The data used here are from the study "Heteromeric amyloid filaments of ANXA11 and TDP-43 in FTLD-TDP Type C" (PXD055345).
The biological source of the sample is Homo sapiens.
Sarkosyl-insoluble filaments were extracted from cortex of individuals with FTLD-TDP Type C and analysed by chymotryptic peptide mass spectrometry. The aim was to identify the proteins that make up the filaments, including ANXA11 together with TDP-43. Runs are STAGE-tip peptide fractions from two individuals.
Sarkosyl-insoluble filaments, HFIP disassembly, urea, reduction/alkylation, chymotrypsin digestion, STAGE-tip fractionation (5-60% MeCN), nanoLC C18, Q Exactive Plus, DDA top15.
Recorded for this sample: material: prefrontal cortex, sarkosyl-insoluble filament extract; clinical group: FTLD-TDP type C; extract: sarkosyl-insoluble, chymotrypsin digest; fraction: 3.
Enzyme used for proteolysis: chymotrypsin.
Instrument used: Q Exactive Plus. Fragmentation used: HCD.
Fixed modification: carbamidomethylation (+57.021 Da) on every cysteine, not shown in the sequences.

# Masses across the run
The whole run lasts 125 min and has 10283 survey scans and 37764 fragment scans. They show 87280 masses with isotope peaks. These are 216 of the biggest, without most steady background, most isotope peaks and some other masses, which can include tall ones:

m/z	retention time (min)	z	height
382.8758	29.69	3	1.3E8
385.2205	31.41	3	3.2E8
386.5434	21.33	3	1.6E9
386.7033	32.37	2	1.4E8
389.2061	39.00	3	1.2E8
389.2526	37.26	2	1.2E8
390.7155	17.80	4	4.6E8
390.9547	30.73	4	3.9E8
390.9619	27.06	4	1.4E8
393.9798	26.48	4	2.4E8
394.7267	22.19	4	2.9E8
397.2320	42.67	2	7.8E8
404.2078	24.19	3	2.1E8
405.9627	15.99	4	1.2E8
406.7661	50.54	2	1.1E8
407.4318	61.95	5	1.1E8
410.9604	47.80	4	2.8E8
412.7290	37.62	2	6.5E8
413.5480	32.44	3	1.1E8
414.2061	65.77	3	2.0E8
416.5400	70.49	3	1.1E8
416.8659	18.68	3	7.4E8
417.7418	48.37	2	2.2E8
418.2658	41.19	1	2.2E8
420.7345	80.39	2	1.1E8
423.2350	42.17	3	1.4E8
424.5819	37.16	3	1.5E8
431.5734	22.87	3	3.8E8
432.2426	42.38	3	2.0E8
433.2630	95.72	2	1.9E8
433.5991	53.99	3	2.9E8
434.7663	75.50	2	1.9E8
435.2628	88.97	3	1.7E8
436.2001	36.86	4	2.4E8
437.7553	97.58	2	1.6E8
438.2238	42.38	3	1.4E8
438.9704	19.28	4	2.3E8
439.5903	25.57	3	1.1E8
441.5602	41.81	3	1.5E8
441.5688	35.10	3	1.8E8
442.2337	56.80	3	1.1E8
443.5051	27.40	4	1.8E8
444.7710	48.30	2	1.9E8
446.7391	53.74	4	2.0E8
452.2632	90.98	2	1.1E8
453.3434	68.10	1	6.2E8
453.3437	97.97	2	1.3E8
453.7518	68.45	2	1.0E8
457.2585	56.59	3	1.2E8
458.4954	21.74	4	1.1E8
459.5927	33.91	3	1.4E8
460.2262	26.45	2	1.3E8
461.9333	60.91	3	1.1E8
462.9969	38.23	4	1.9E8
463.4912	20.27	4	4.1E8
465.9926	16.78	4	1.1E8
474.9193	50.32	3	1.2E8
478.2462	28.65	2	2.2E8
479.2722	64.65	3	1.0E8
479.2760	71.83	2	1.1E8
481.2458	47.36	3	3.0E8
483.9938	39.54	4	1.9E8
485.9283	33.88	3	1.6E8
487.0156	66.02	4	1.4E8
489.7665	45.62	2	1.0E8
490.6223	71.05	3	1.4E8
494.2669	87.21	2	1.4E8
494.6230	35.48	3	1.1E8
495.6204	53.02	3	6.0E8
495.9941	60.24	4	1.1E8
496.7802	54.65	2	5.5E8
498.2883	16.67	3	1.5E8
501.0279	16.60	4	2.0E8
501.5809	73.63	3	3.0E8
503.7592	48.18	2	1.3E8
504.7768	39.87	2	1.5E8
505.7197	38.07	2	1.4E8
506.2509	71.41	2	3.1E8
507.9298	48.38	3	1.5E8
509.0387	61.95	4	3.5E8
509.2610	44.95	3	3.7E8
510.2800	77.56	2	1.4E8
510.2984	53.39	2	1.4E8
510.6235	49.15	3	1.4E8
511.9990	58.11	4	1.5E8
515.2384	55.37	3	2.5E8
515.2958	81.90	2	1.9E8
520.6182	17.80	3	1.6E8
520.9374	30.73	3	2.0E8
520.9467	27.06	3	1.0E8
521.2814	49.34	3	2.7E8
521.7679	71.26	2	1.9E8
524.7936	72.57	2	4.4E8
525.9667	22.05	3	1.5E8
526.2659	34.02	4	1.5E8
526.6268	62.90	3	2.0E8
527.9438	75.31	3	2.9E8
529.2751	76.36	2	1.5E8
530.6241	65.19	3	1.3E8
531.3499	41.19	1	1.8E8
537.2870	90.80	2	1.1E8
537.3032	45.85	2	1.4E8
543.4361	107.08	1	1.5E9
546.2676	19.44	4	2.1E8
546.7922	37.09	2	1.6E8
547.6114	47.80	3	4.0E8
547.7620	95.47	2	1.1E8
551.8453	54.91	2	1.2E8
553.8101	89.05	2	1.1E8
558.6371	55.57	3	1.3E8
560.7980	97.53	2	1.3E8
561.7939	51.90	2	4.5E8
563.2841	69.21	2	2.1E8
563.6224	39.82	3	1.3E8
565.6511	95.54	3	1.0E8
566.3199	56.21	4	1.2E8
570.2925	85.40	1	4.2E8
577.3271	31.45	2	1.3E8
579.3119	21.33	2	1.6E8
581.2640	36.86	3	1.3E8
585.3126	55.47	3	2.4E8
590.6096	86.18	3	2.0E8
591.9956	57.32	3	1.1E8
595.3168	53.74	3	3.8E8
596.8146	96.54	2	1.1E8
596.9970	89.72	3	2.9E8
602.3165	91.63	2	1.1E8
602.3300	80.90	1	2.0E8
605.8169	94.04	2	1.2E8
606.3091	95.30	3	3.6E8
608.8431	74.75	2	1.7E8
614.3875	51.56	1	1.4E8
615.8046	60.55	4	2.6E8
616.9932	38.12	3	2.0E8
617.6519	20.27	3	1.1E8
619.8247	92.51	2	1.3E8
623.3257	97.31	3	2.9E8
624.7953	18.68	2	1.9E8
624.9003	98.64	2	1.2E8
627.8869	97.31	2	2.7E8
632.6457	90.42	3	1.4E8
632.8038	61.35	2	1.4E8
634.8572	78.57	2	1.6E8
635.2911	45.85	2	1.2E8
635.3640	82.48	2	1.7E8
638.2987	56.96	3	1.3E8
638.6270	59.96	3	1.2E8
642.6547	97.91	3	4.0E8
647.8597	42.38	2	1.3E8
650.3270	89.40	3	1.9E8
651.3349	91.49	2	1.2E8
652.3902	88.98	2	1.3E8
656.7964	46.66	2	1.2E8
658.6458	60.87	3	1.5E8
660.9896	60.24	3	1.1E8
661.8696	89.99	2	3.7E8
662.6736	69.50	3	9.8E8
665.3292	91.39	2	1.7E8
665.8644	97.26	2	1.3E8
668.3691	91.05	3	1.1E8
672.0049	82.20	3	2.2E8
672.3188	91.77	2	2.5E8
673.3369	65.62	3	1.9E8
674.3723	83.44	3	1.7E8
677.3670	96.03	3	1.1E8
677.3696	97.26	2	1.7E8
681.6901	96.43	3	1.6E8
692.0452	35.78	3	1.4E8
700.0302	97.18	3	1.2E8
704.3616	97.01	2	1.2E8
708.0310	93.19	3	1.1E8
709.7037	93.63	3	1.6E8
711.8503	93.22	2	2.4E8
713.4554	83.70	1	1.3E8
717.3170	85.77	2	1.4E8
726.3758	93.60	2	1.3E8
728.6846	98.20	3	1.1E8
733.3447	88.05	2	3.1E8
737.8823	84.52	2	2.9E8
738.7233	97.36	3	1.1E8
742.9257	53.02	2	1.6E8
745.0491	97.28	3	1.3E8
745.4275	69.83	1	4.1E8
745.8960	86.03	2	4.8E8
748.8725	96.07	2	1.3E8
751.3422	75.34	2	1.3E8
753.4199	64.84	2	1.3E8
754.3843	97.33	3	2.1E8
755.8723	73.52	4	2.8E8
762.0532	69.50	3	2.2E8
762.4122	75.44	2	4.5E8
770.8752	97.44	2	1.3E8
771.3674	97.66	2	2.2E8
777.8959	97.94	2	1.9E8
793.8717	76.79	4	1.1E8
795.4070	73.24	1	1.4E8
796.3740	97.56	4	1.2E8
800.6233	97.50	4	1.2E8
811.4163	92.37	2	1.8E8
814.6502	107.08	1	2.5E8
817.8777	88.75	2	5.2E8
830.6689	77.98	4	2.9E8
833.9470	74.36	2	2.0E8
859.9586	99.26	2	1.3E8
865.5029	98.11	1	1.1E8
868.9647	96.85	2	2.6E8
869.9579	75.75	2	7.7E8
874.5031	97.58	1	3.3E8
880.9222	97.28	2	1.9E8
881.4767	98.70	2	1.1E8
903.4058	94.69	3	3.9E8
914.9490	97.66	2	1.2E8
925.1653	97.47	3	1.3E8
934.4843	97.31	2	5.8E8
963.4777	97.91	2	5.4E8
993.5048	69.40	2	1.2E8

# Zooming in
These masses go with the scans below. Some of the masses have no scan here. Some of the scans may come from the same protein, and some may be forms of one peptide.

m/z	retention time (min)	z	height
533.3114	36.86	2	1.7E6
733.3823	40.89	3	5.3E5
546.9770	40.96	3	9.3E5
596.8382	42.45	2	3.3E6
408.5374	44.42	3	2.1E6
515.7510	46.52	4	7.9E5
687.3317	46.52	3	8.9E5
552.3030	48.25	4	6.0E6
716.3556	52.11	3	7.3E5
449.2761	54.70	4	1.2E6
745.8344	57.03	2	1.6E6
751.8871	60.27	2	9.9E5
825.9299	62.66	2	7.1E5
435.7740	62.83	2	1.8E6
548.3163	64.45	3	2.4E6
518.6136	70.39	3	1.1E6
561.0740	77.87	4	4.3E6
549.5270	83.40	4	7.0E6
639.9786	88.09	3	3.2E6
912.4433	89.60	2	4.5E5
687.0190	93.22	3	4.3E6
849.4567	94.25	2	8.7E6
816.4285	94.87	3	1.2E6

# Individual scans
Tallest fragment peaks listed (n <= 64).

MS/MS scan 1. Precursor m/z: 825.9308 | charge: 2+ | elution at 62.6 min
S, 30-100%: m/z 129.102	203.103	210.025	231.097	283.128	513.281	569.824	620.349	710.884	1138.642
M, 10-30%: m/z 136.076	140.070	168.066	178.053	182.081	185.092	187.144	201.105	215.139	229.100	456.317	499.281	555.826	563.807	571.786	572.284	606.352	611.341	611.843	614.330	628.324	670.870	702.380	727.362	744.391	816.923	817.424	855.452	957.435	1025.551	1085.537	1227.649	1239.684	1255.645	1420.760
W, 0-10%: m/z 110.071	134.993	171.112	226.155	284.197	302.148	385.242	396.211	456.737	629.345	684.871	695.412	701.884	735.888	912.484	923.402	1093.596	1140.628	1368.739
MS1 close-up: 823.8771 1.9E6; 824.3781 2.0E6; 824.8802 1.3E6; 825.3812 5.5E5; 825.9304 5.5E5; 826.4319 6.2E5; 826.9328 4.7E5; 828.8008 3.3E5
Peak labels:
ion	m/z
y1	182.081
y2	283.128
y3	396.211
y9	1093.596
y12	1420.760
y12^2+	710.884
b2	231.097
b8	957.435
b9	1085.537
b10^2+	571.786
b11	1255.645
b11^2+	628.324
b12	1368.739
b12^2+	684.871
y12-18^2+	701.884
y12-17^2+	702.380
a2	203.103
a11	1227.649
precursor-18^2+	816.923
precursor-17^2+	817.424
internal-GL	171.112
internal-LT-28	187.144
internal-PM-28	201.105
internal-LT	215.139
internal-PM	229.100
internal-GLL	284.197
internal-GLLT	385.242
imm(Y)	136.076
b10^2+ 13C	572.284
Sequence: TEPMVRNEKGLLTY (near certain, 99%)
Protein: NADH-ubiquinone oxidoreductase 75 kDa subunit, mitochondrial (NDUFS1, P28331)

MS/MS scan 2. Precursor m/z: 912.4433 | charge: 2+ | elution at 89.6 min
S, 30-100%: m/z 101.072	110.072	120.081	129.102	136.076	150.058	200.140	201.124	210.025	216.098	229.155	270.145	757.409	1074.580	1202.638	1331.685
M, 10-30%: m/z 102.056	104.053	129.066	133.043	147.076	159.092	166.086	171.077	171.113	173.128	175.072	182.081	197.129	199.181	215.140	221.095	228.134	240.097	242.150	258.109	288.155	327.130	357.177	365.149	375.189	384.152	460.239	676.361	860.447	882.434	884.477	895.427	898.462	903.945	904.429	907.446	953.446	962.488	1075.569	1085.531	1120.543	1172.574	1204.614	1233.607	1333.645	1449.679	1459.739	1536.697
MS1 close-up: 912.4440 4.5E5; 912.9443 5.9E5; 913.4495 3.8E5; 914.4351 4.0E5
Peak labels:
ion	m/z
y1	150.058
y2	221.095
y4	365.149
y10	1120.543
b2	175.072
b3	288.155
b4	375.189
b8	860.447
b10	1074.580
b11	1202.638
b12	1331.685
b13	1459.739
b3-18	270.145
b4-18	357.177
a2	147.076
internal-SGA	216.098
imm(Q)	101.072
imm(E)	102.056
imm(M)	104.053
Sequence: SSISSEIRTLQEQSGAM (near certain, 99%)
Protein: Vacuolar protein sorting-associated protein 52 homolog (VPS52, Q8N1B4)

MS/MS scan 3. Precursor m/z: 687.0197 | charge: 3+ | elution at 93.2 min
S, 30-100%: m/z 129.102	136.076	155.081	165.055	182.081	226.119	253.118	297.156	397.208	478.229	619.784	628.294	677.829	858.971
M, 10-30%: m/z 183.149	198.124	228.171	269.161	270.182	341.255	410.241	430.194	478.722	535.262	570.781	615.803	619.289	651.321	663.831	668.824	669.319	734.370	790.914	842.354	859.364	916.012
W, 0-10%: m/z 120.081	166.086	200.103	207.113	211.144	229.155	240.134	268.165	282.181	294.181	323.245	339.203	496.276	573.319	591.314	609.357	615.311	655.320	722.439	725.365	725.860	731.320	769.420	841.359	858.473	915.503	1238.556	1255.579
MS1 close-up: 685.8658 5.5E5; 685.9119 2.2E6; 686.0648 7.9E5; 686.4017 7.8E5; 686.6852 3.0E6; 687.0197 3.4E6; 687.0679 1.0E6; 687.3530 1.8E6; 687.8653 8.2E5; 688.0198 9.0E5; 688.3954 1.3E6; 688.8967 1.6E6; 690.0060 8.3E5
Peak labels:
ion	m/z
y1	182.081
y2	253.118
y5	478.229
y6	591.314
b7	731.320
b9^2+	430.194
b10^2+	478.722
b11^2+	535.262
b12^2+	570.781
b13	1255.579
b13^2+	628.294
b14^2+	677.829
b15^2+	734.370
b16^2+	790.914
b9-17	842.354
b13-17	1238.556
b13-18^2+	619.289
b13-17^2+	619.784
b14-18^2+	668.824
b14-17^2+	669.319
b15-18^2+	725.365
b15-17^2+	725.860
internal-PG	155.081
internal-PI-28	183.149
internal-GAA	200.103
internal-PI	211.144
internal-GAP	226.119
internal-LPG	268.165
internal-API	282.181
internal-PGAA	297.156
internal-GAPI	339.203
internal-PIAD	397.208
internal-PIADV	496.276
internal-PIADVI	609.357
imm(Y)	136.076
Sequence: QGHHGDVGAPIADVILPGAAY with an M+1 precursor (near certain, 99%)
Protein: NADH-ubiquinone oxidoreductase 75 kDa subunit, mitochondrial (NDUFS1, P28331)

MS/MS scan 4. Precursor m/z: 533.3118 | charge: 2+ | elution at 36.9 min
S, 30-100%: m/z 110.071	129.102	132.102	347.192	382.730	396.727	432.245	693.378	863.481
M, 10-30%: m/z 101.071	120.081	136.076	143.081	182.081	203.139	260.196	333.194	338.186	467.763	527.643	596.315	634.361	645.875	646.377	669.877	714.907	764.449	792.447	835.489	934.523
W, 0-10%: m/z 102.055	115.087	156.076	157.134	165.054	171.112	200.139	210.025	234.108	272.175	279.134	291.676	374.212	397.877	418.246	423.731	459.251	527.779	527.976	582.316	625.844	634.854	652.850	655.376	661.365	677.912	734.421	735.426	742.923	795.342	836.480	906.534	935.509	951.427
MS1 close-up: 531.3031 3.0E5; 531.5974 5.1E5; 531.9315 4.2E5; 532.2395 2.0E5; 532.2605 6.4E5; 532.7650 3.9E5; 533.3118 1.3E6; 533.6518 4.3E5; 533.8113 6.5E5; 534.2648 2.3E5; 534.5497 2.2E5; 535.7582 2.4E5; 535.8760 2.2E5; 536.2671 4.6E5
Peak labels:
ion	m/z
y1	132.102
y2	203.139
b6	693.378
b6^2+	347.192
b7	792.447
b7^2+	396.727
b8	863.481
b8^2+	432.245
b9	934.523
b9^2+	467.763
b6-18^2+	338.186
b8-17^2+	423.731
b9-17^2+	459.251
a7	764.449
a8	835.489
internal-AA-28	115.087
internal-AA	143.081
internal-VA	171.112
imm(Q)	101.071
imm(H)	110.071
Sequence: HRIASQVAAL (very likely, 90%)
Protein: NADH-ubiquinone oxidoreductase 75 kDa subunit, mitochondrial (NDUFS1, P28331)

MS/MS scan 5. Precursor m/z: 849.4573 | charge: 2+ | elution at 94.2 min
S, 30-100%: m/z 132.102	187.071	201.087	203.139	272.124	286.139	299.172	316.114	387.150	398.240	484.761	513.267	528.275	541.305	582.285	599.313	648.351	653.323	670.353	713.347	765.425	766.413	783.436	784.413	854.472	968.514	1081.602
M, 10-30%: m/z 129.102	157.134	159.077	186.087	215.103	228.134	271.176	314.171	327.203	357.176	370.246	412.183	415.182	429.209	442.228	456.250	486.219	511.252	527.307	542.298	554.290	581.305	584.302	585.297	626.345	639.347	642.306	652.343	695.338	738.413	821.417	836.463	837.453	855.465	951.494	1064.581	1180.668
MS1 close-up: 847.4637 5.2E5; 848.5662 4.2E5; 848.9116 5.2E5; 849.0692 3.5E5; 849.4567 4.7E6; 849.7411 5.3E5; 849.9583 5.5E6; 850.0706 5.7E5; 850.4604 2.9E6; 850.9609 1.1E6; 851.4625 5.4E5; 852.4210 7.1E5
Peak labels:
ion	m/z
y1	132.102
y2	203.139
b2	186.087
b4	429.209
b5	528.275
b6	599.313
b7	670.353
b8	783.436
b9	854.472
b10^2+	456.250
b11	968.514
b11^2+	484.761
b12	1081.602
b12^2+	541.305
b13	1180.668
b14^2+	648.351
y3-18	314.171
b4-17	412.183
b5-17	511.252
b6-18	581.305
b6-17	582.285
b7-18	652.343
b7-17	653.323
b8-18	765.425
b8-17	766.413
b9-18	836.463
b9-17	837.453
b11-17	951.494
b12-17	1064.581
b14-18^2+	639.347
internal-DA-28	159.077
internal-DA	187.071
internal-AE	201.087
internal-DV	215.103
internal-GGL	228.134
internal-AEA	272.124
internal-DVA	286.139
internal-IAGG	299.172
internal-DAE	316.114
internal-AAIA	327.203
internal-DVAA	357.176
internal-DAEA	387.150
internal-VDAE	415.182
Sequence: QGKDVAAIAGGLVDAEAL (near certain, 99%)
Protein: NADH-ubiquinone oxidoreductase 75 kDa subunit, mitochondrial (NDUFS1, P28331)

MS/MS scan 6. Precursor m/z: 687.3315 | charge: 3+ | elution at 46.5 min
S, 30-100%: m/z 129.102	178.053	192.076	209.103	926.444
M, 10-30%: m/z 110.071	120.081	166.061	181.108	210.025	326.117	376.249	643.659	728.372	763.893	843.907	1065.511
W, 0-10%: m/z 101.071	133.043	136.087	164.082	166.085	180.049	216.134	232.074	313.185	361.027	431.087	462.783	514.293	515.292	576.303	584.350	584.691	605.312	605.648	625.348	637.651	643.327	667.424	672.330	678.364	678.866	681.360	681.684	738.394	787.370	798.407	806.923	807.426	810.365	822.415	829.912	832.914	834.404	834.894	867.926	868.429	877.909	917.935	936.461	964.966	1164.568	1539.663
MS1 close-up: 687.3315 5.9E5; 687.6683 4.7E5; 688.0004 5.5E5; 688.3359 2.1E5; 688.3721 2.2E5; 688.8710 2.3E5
Peak labels:
ion	m/z
y1	166.085
y2	326.117
y7	822.415
y8	936.461
y9	1065.511
y10	1164.568
y14^2+	834.404
y15^2+	877.909
y16^2+	926.444
b2	209.103
b16^2+	867.926
y16-17^2+	917.935
a2	181.108
internal-SK	216.134
internal-AC	232.074
internal-PSK	313.185
imm(Q)	101.071
imm(H)	110.071
imm(F)	120.081
imm(C(cam))	133.043
b16^2+ 13C	868.429
Sequence: AHPSKSCQVENGRVIACF (near certain, 99%)
Protein: Muscleblind-like protein 1 (MBNL1, Q9NR56)

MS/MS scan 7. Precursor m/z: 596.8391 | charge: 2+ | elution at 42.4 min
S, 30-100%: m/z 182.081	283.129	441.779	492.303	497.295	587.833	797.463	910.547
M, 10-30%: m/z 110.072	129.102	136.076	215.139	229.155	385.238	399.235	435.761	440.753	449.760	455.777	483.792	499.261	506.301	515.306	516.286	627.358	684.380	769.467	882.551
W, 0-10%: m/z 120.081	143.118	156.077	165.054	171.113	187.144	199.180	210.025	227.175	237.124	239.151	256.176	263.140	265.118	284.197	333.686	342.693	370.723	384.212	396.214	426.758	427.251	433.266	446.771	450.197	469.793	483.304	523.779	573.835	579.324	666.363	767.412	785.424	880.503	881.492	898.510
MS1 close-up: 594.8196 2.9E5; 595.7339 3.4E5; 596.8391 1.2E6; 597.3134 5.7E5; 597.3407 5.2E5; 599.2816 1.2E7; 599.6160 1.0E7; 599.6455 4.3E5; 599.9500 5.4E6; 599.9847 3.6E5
Relative to scan 1, the neutral mass is about 458.18 Da lighter. The peaks in common include scan 1's y1, y2 and y3. Moved by the same mass, divided by the ion's charge: that scan's b8 to 499.261 (b4 here), b9 to 627.358 (b5 here), b10^2+ to 342.693 (b6^2+ here), b11 to 797.463 (b7 here), b11^2+ to 399.235 (b7^2+ here).
Peak labels:
ion	m/z
y1	182.081
y2	283.129
y3	396.214
b2	256.176
b4	499.261
b5	627.358
b6	684.380
b6^2+	342.693
b7	797.463
b7^2+	399.235
b8	910.547
b8^2+	455.777
b9^2+	506.301
y2-18	265.118
b2-17	239.151
b6-18	666.363
b6-18^2+	333.686
b8-18^2+	446.771
b9-18^2+	497.295
a7	769.467
a8	882.551
precursor-18^2+	587.833
internal-GL-28	143.118
internal-GL	171.113
internal-LT-28	187.144
internal-LL-28	199.180
internal-LT	215.139
internal-LL	227.175
internal-GLL	284.197
imm(Y)	136.076
Sequence: VRNEKGLLTY (near certain, 99%)
Protein: NADH-ubiquinone oxidoreductase 75 kDa subunit, mitochondrial (NDUFS1, P28331)

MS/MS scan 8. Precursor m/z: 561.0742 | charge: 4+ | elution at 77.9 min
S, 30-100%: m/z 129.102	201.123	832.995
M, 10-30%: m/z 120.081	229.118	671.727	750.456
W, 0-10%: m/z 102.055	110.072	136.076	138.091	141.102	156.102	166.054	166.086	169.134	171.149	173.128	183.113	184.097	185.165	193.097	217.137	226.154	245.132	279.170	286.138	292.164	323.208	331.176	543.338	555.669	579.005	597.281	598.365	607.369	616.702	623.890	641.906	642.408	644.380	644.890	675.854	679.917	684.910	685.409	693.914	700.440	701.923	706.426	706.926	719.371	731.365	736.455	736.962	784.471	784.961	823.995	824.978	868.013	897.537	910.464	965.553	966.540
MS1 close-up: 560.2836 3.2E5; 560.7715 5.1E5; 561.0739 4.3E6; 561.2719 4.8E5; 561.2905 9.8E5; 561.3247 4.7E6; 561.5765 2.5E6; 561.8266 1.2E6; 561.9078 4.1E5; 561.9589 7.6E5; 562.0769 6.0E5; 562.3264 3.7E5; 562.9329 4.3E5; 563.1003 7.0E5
Peak labels:
ion	m/z
y1	166.086
y2	279.170
y6	700.440
y11^2+	641.906
y12^2+	706.426
y14^2+	784.471
y15^2+	832.995
y15^3+	555.669
y16^3+	598.365
y18^3+	671.727
b2	229.118
b3	286.138
y15-18^2+	823.995
a2	201.123
internal-KP	226.154
internal-YK	292.164
internal-PPK	323.208
imm(E)	102.055
imm(F)	120.081
imm(Y)	136.076
y11^2+ 13C	642.408
y12^2+ 13C	706.926
Sequence: DLGYKPGVEAIRKNPPKVLF (near certain, 99%)
Protein: NADH-ubiquinone oxidoreductase 75 kDa subunit, mitochondrial (NDUFS1, P28331)

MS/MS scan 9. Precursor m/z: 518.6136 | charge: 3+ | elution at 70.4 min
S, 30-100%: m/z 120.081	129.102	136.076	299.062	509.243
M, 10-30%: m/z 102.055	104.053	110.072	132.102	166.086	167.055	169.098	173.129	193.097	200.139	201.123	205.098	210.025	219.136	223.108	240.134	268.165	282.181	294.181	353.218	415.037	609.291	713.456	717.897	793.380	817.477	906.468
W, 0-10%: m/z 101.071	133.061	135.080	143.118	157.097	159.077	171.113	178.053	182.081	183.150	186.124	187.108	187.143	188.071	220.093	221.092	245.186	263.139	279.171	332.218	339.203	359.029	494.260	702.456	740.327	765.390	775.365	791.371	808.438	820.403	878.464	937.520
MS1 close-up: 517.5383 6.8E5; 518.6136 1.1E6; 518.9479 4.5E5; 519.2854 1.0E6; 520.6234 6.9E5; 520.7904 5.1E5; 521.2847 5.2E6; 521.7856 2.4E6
Peak labels:
ion	m/z
y1	166.086
y2	294.181
y4	494.260
y5	609.291
y6	740.327
b7	713.456
imm(E)	102.055
imm(M)	104.053
imm(F)	120.081
Sequence: KLIVTSATMDAEKF (very likely, 90%)
Protein: Pre-mRNA-splicing factor ATP-dependent RNA helicase PRP16 (DHX38, Q92620)

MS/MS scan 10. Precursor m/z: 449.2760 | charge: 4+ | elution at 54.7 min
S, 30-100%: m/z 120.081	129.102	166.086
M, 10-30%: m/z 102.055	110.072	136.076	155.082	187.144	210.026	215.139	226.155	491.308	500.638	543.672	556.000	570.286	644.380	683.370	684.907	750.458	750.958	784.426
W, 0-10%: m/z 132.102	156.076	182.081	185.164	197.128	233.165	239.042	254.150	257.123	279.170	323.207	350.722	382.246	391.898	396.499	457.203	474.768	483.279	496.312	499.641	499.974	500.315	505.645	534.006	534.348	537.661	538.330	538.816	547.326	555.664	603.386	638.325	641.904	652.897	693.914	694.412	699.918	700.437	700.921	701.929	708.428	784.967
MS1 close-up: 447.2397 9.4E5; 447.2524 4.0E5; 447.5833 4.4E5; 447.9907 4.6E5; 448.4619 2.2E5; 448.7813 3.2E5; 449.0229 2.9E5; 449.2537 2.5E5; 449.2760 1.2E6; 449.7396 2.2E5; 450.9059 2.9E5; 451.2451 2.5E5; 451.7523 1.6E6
Peak labels:
ion	m/z
y1	166.086
y2	279.170
y5	603.386
y6	700.437
y6^2+	350.722
y11^2+	641.904
y15^3+	555.664
b2	226.155
b4	382.246
b10^2+	547.326
b12^2+	644.380
b13^2+	708.428
b14^3+	505.645
b10-17^2+	538.816
b13-17^2+	699.918
internal-PGV	254.150
internal-PPK	323.207
imm(E)	102.055
imm(F)	120.081
y15^3+ 13C	556.000
Sequence: KPGVEAIRKNPPKVLF with an M+1 precursor (near certain, 99%)
Protein: NADH-ubiquinone oxidoreductase 75 kDa subunit, mitochondrial (NDUFS1, P28331)

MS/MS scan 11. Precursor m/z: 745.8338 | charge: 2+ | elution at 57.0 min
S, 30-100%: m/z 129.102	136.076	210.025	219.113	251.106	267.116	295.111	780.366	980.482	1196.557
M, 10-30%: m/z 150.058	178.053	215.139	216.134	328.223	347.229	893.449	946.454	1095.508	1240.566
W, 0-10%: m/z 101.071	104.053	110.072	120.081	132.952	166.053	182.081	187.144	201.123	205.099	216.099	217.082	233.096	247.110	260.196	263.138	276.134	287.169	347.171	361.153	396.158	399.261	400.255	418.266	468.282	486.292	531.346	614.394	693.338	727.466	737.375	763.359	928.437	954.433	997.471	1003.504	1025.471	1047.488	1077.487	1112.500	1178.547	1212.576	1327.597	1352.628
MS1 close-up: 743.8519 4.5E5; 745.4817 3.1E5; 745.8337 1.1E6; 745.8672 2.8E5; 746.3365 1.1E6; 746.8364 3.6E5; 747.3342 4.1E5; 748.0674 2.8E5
Peak labels:
ion	m/z
y1	150.058
y2	251.106
y6	693.338
y6^2+	347.171
y7	780.366
y8	893.449
y9	980.482
y10	1095.508
y11	1196.557
y12	1327.597
b2	295.111
b3	396.158
b8	954.433
b9	1025.471
b10	1112.500
b11	1240.566
y2-18	233.096
y3-18	361.153
y11-18	1178.547
a2	267.116
a9	997.471
internal-SI	201.123
internal-SQ	216.099
internal-TD	217.082
imm(Q)	101.071
imm(M)	104.053
imm(Y)	136.076
Sequence: YMTDSISRASQTM (near certain, 99%)
Protein: NADH-ubiquinone oxidoreductase 75 kDa subunit, mitochondrial (NDUFS1, P28331)

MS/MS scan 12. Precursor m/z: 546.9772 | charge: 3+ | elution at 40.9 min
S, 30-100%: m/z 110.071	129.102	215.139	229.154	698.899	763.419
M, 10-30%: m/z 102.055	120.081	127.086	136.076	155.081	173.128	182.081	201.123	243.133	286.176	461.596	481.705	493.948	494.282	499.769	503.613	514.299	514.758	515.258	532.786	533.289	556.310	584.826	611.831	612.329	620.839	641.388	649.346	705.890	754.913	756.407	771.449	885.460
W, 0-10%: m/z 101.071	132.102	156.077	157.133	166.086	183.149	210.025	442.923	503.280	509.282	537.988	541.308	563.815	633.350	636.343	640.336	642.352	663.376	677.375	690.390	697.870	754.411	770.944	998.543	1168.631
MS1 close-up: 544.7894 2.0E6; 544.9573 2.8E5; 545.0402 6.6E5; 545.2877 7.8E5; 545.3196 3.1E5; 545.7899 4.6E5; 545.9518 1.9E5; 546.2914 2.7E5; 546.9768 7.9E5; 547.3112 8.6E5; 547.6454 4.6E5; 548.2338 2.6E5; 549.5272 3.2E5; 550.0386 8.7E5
Peak labels:
ion	m/z
y1	132.102
y2	229.154
y3	286.176
y6	641.388
y8	885.460
y13^2+	698.899
y14^2+	763.419
y14^3+	509.282
b2	243.133
b9^2+	499.769
b10^2+	563.815
b11^2+	620.839
b12^2+	677.375
b13^2+	705.890
b14^2+	754.411
y13-17^2+	690.390
y14-17^2+	754.913
b11-18^2+	611.831
b11-17^2+	612.329
a2	215.139
precursor-17^3+	541.308
internal-GP-28	127.086
internal-GP	155.081
imm(E)	102.055
Sequence: LEGKRAVEDKNIGPL (near certain, 99%)
Protein: NADH-ubiquinone oxidoreductase 75 kDa subunit, mitochondrial (NDUFS1, P28331)

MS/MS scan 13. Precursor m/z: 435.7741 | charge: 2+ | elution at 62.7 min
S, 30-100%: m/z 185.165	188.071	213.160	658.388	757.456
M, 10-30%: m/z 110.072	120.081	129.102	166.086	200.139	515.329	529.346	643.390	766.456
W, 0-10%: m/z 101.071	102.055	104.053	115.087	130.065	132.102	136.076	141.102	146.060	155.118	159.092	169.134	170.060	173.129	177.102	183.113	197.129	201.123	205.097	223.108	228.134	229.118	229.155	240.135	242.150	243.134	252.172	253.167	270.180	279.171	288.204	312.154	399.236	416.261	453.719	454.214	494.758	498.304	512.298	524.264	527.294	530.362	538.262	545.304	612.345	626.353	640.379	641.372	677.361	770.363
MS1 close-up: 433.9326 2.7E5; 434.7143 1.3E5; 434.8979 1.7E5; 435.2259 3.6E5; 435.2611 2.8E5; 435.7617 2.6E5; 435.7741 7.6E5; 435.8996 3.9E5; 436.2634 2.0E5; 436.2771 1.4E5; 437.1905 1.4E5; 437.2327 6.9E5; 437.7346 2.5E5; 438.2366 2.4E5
Peak labels:
ion	m/z
y2	288.204
y3	416.261
y4	545.304
y5	658.388
y6	757.456
b2	213.160
y3-17	399.236
y4-18	527.294
y5-18	640.379
a2	185.165
internal-QL	242.150
internal-LE	243.134
imm(Q)	101.071
imm(E)	102.055
Sequence: LVLEQLR (toss-up, 55%) / IVELRQL (long shot, 15%) / LVEIQRL (long shot, 15%)
The fragments do not clearly separate these candidates.

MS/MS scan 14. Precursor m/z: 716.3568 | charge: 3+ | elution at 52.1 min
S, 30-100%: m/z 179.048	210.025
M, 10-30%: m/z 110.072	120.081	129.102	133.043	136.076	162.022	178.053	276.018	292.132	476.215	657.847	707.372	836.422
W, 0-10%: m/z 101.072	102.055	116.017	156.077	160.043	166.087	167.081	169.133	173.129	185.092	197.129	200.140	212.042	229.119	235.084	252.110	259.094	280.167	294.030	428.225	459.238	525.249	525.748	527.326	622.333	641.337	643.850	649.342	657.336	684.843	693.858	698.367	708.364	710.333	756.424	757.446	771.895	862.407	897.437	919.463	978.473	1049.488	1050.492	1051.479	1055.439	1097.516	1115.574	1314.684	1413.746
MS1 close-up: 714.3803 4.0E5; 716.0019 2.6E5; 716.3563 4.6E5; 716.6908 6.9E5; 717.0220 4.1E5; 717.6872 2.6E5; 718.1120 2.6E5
Peak labels:
ion	m/z
y1	179.048
y2	292.132
y4	476.215
b2	200.140
b4	459.238
b7	757.446
b11	1115.574
b12^2+	622.333
b13	1314.684
b13^2+	657.847
b14	1413.746
b14^2+	707.372
b15^2+	771.895
b16^2+	836.422
b6-17	641.337
b13-17^2+	649.342
b14-18^2+	698.367
b18-18^2+	919.463
imm(Q)	101.072
imm(E)	102.055
imm(C(cam))	133.043
Sequence: AKCVKAVTEGAQAVEEPSIC (near certain, 99%)
Protein: NADH-ubiquinone oxidoreductase 75 kDa subunit, mitochondrial (NDUFS1, P28331)

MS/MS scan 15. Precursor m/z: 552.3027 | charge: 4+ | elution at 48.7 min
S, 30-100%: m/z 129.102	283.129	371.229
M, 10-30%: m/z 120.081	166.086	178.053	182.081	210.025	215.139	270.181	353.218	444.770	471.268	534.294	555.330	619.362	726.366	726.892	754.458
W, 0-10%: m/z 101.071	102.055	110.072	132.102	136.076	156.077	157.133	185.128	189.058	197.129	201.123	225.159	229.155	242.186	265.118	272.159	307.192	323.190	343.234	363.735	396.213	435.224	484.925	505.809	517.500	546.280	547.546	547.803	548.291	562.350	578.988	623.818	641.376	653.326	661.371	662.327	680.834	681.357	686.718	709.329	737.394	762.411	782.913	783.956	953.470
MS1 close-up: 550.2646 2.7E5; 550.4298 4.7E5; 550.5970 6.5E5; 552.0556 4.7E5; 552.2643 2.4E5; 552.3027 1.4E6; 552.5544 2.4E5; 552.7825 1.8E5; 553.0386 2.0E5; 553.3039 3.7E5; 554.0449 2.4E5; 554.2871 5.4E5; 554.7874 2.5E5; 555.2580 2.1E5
Peak labels:
ion	m/z
y1	166.086
y6	737.394
y8	953.470
y11^2+	662.327
y13^2+	782.913
y15^3+	578.988
b4	471.268
b6	641.376
b7	754.458
b9^2+	505.809
b10^2+	562.350
y11-18^2+	653.326
precursor-18^4+	547.546
precursor-17^4+	547.803
imm(Q)	101.071
imm(E)	102.055
imm(F)	120.081
Sequence: RAKDVAIKQIESESERKAF with an M+1 precursor (very likely, 90%)
Protein: Mitogen-activated protein kinase kinase kinase 7 (MAP3K7, O43318)

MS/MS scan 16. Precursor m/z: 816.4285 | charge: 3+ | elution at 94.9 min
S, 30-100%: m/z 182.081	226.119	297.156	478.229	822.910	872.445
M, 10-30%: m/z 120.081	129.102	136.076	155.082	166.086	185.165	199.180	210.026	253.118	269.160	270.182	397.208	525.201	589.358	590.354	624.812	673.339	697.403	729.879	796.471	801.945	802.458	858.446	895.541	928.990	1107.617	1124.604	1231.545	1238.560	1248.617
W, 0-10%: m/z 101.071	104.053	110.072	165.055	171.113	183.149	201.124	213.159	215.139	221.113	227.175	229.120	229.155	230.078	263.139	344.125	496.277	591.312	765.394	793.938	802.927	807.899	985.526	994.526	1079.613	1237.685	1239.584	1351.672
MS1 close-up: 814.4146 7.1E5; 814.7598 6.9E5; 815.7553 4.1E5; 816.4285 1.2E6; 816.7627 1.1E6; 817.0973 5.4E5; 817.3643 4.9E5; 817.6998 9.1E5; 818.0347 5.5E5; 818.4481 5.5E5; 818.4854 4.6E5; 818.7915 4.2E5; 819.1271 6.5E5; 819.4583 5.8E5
Peak labels:
ion	m/z
y1	182.081
y2	253.118
y5	478.229
y6	591.312
b2	227.175
b12	1248.617
b12^2+	624.812
b13^2+	673.339
b14^2+	729.879
b15^2+	765.394
b16^2+	822.910
b17^2+	872.445
b18^2+	928.990
b19^2+	985.526
b23-18^2+	1124.604
a2	199.180
internal-PG	155.082
internal-VI-28	185.165
internal-VI	213.159
internal-GAP	226.119
internal-PGAA	297.156
internal-PIAD	397.208
internal-PIADV	496.277
imm(Q)	101.071
imm(H)	110.072
imm(Y)	136.076
Sequence: IIYQGHHGDVGAPIADVILPGAAY (very likely, 90%)
Protein: NADH-ubiquinone oxidoreductase 75 kDa subunit, mitochondrial (NDUFS1, P28331)

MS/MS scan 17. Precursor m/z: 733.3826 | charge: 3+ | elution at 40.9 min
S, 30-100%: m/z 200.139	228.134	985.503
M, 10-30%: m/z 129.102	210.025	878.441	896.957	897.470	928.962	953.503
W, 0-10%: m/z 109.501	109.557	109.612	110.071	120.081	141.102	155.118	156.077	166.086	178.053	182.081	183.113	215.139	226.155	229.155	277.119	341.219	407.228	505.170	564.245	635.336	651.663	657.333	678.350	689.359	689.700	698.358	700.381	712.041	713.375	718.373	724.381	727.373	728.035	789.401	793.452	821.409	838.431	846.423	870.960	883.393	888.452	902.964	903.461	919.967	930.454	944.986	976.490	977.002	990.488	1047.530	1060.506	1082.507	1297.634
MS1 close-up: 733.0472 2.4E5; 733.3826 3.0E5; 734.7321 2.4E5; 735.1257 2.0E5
Peak labels:
ion	m/z
y1	166.086
y7	883.393
y11	1297.634
y12^2+	713.375
y14^2+	821.409
y15^2+	878.441
y16^2+	928.962
y17^2+	985.503
y17^3+	657.333
b2	228.134
b3	341.219
y2-18	277.119
y16-64^2+	896.957
y16-18^2+	919.967
y17-64^2+	953.503
y17-18^2+	976.490
y17-17^2+	977.002
a2	200.139
precursor-17^3+	727.373
internal-LT	215.139
imm(F)	120.081
Sequence: NILTNSEKSKKAREGVM(+15.99)EF with an M+1 precursor (very likely, 90%)
Protein: NADH-ubiquinone oxidoreductase 75 kDa subunit, mitochondrial (NDUFS1, P28331)

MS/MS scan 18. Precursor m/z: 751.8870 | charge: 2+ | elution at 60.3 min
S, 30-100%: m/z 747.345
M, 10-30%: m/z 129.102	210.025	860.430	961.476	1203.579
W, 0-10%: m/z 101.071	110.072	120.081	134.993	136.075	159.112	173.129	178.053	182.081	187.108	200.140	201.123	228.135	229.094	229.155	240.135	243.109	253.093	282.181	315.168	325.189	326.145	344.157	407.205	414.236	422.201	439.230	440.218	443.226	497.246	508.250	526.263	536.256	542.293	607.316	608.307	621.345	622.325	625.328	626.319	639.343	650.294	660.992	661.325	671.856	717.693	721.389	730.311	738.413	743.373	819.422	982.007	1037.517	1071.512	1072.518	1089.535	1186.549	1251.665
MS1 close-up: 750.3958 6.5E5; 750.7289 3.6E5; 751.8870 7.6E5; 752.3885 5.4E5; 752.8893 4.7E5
Peak labels:
ion	m/z
y3	407.205
y5	650.294
y6	747.345
y7	860.430
y8	961.476
y9	1089.535
y10	1203.579
b2	187.108
b4	414.236
b5	542.293
y7-17^2+	422.201
y9-17	1072.518
y10-17	1186.549
b3-18	282.181
b6-18	625.328
b6-17	626.319
b7-18	738.413
a2	159.112
precursor-17^2+	743.373
internal-SI-28	173.129
internal-IN-28	200.140
internal-SI	201.123
internal-IN	228.135
internal-NQ	243.109
internal-SIN	315.168
internal-IPN	325.189
internal-NQT-18	326.145
internal-NQT	344.157
internal-SINQ	443.226
internal-PNER	497.246
imm(Q)	101.071
Sequence: VSINQTIPNERTM (near certain, 99%)
Protein: Vacuolar protein sorting-associated protein 52 homolog (VPS52, Q8N1B4)

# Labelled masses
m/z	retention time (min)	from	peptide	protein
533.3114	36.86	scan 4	HRIASQVAAL	NDUFS1
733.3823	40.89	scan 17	NILTNSEKSKKAREGVM(+15.99)EF with an M+1 precursor	NDUFS1
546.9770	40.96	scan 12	LEGKRAVEDKNIGPL	NDUFS1
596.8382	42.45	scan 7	VRNEKGLLTY	NDUFS1
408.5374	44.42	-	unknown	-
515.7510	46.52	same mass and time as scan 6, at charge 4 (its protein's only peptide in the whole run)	AHPSKSCQVENGRVIACF	MBNL1 (rests on one peptide)
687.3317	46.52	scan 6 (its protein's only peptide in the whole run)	AHPSKSCQVENGRVIACF	MBNL1 (rests on one peptide)
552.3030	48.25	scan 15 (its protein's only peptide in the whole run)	RAKDVAIKQIESESERKAF with an M+1 precursor	MAP3K7 (rests on one peptide)
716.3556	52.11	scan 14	AKCVKAVTEGAQAVEEPSIC	NDUFS1
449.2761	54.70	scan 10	KPGVEAIRKNPPKVLF with an M+1 precursor	NDUFS1
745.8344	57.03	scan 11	YMTDSISRASQTM	NDUFS1
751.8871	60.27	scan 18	VSINQTIPNERTM	VPS52
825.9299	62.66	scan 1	TEPMVRNEKGLLTY	NDUFS1
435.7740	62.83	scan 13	LVLEQLR (uncertain)	-
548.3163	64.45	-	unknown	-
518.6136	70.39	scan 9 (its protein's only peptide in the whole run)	KLIVTSATMDAEKF	DHX38 (rests on one peptide)
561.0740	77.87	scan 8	DLGYKPGVEAIRKNPPKVLF	NDUFS1
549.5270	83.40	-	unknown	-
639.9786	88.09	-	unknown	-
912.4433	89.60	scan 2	SSISSEIRTLQEQSGAM	VPS52
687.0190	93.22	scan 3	QGHHGDVGAPIADVILPGAAY with an M+1 precursor	NDUFS1
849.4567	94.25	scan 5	QGKDVAAIAGGLVDAEAL	NDUFS1
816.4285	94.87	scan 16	IIYQGHHGDVGAPIADVILPGAAY	NDUFS1

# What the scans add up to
- Scans 1, 3, 4, 5, 7, 8, 10, 11, 12, 14, 16 and 17: 12 peptides of NADH-ubiquinone oxidoreductase 75 kDa subunit, mitochondrial (NDUFS1, P28331). These scans cover residues 101-119, 154-168, 303-316, 334-351, 517-546, 566-589 and 695-727 of its 727 residues.
- Scans 2 and 18: 2 peptides of Vacuolar protein sorting-associated protein 52 homolog (VPS52, Q8N1B4). These scans cover residues 138-154 and 521-533 of its 723 residues.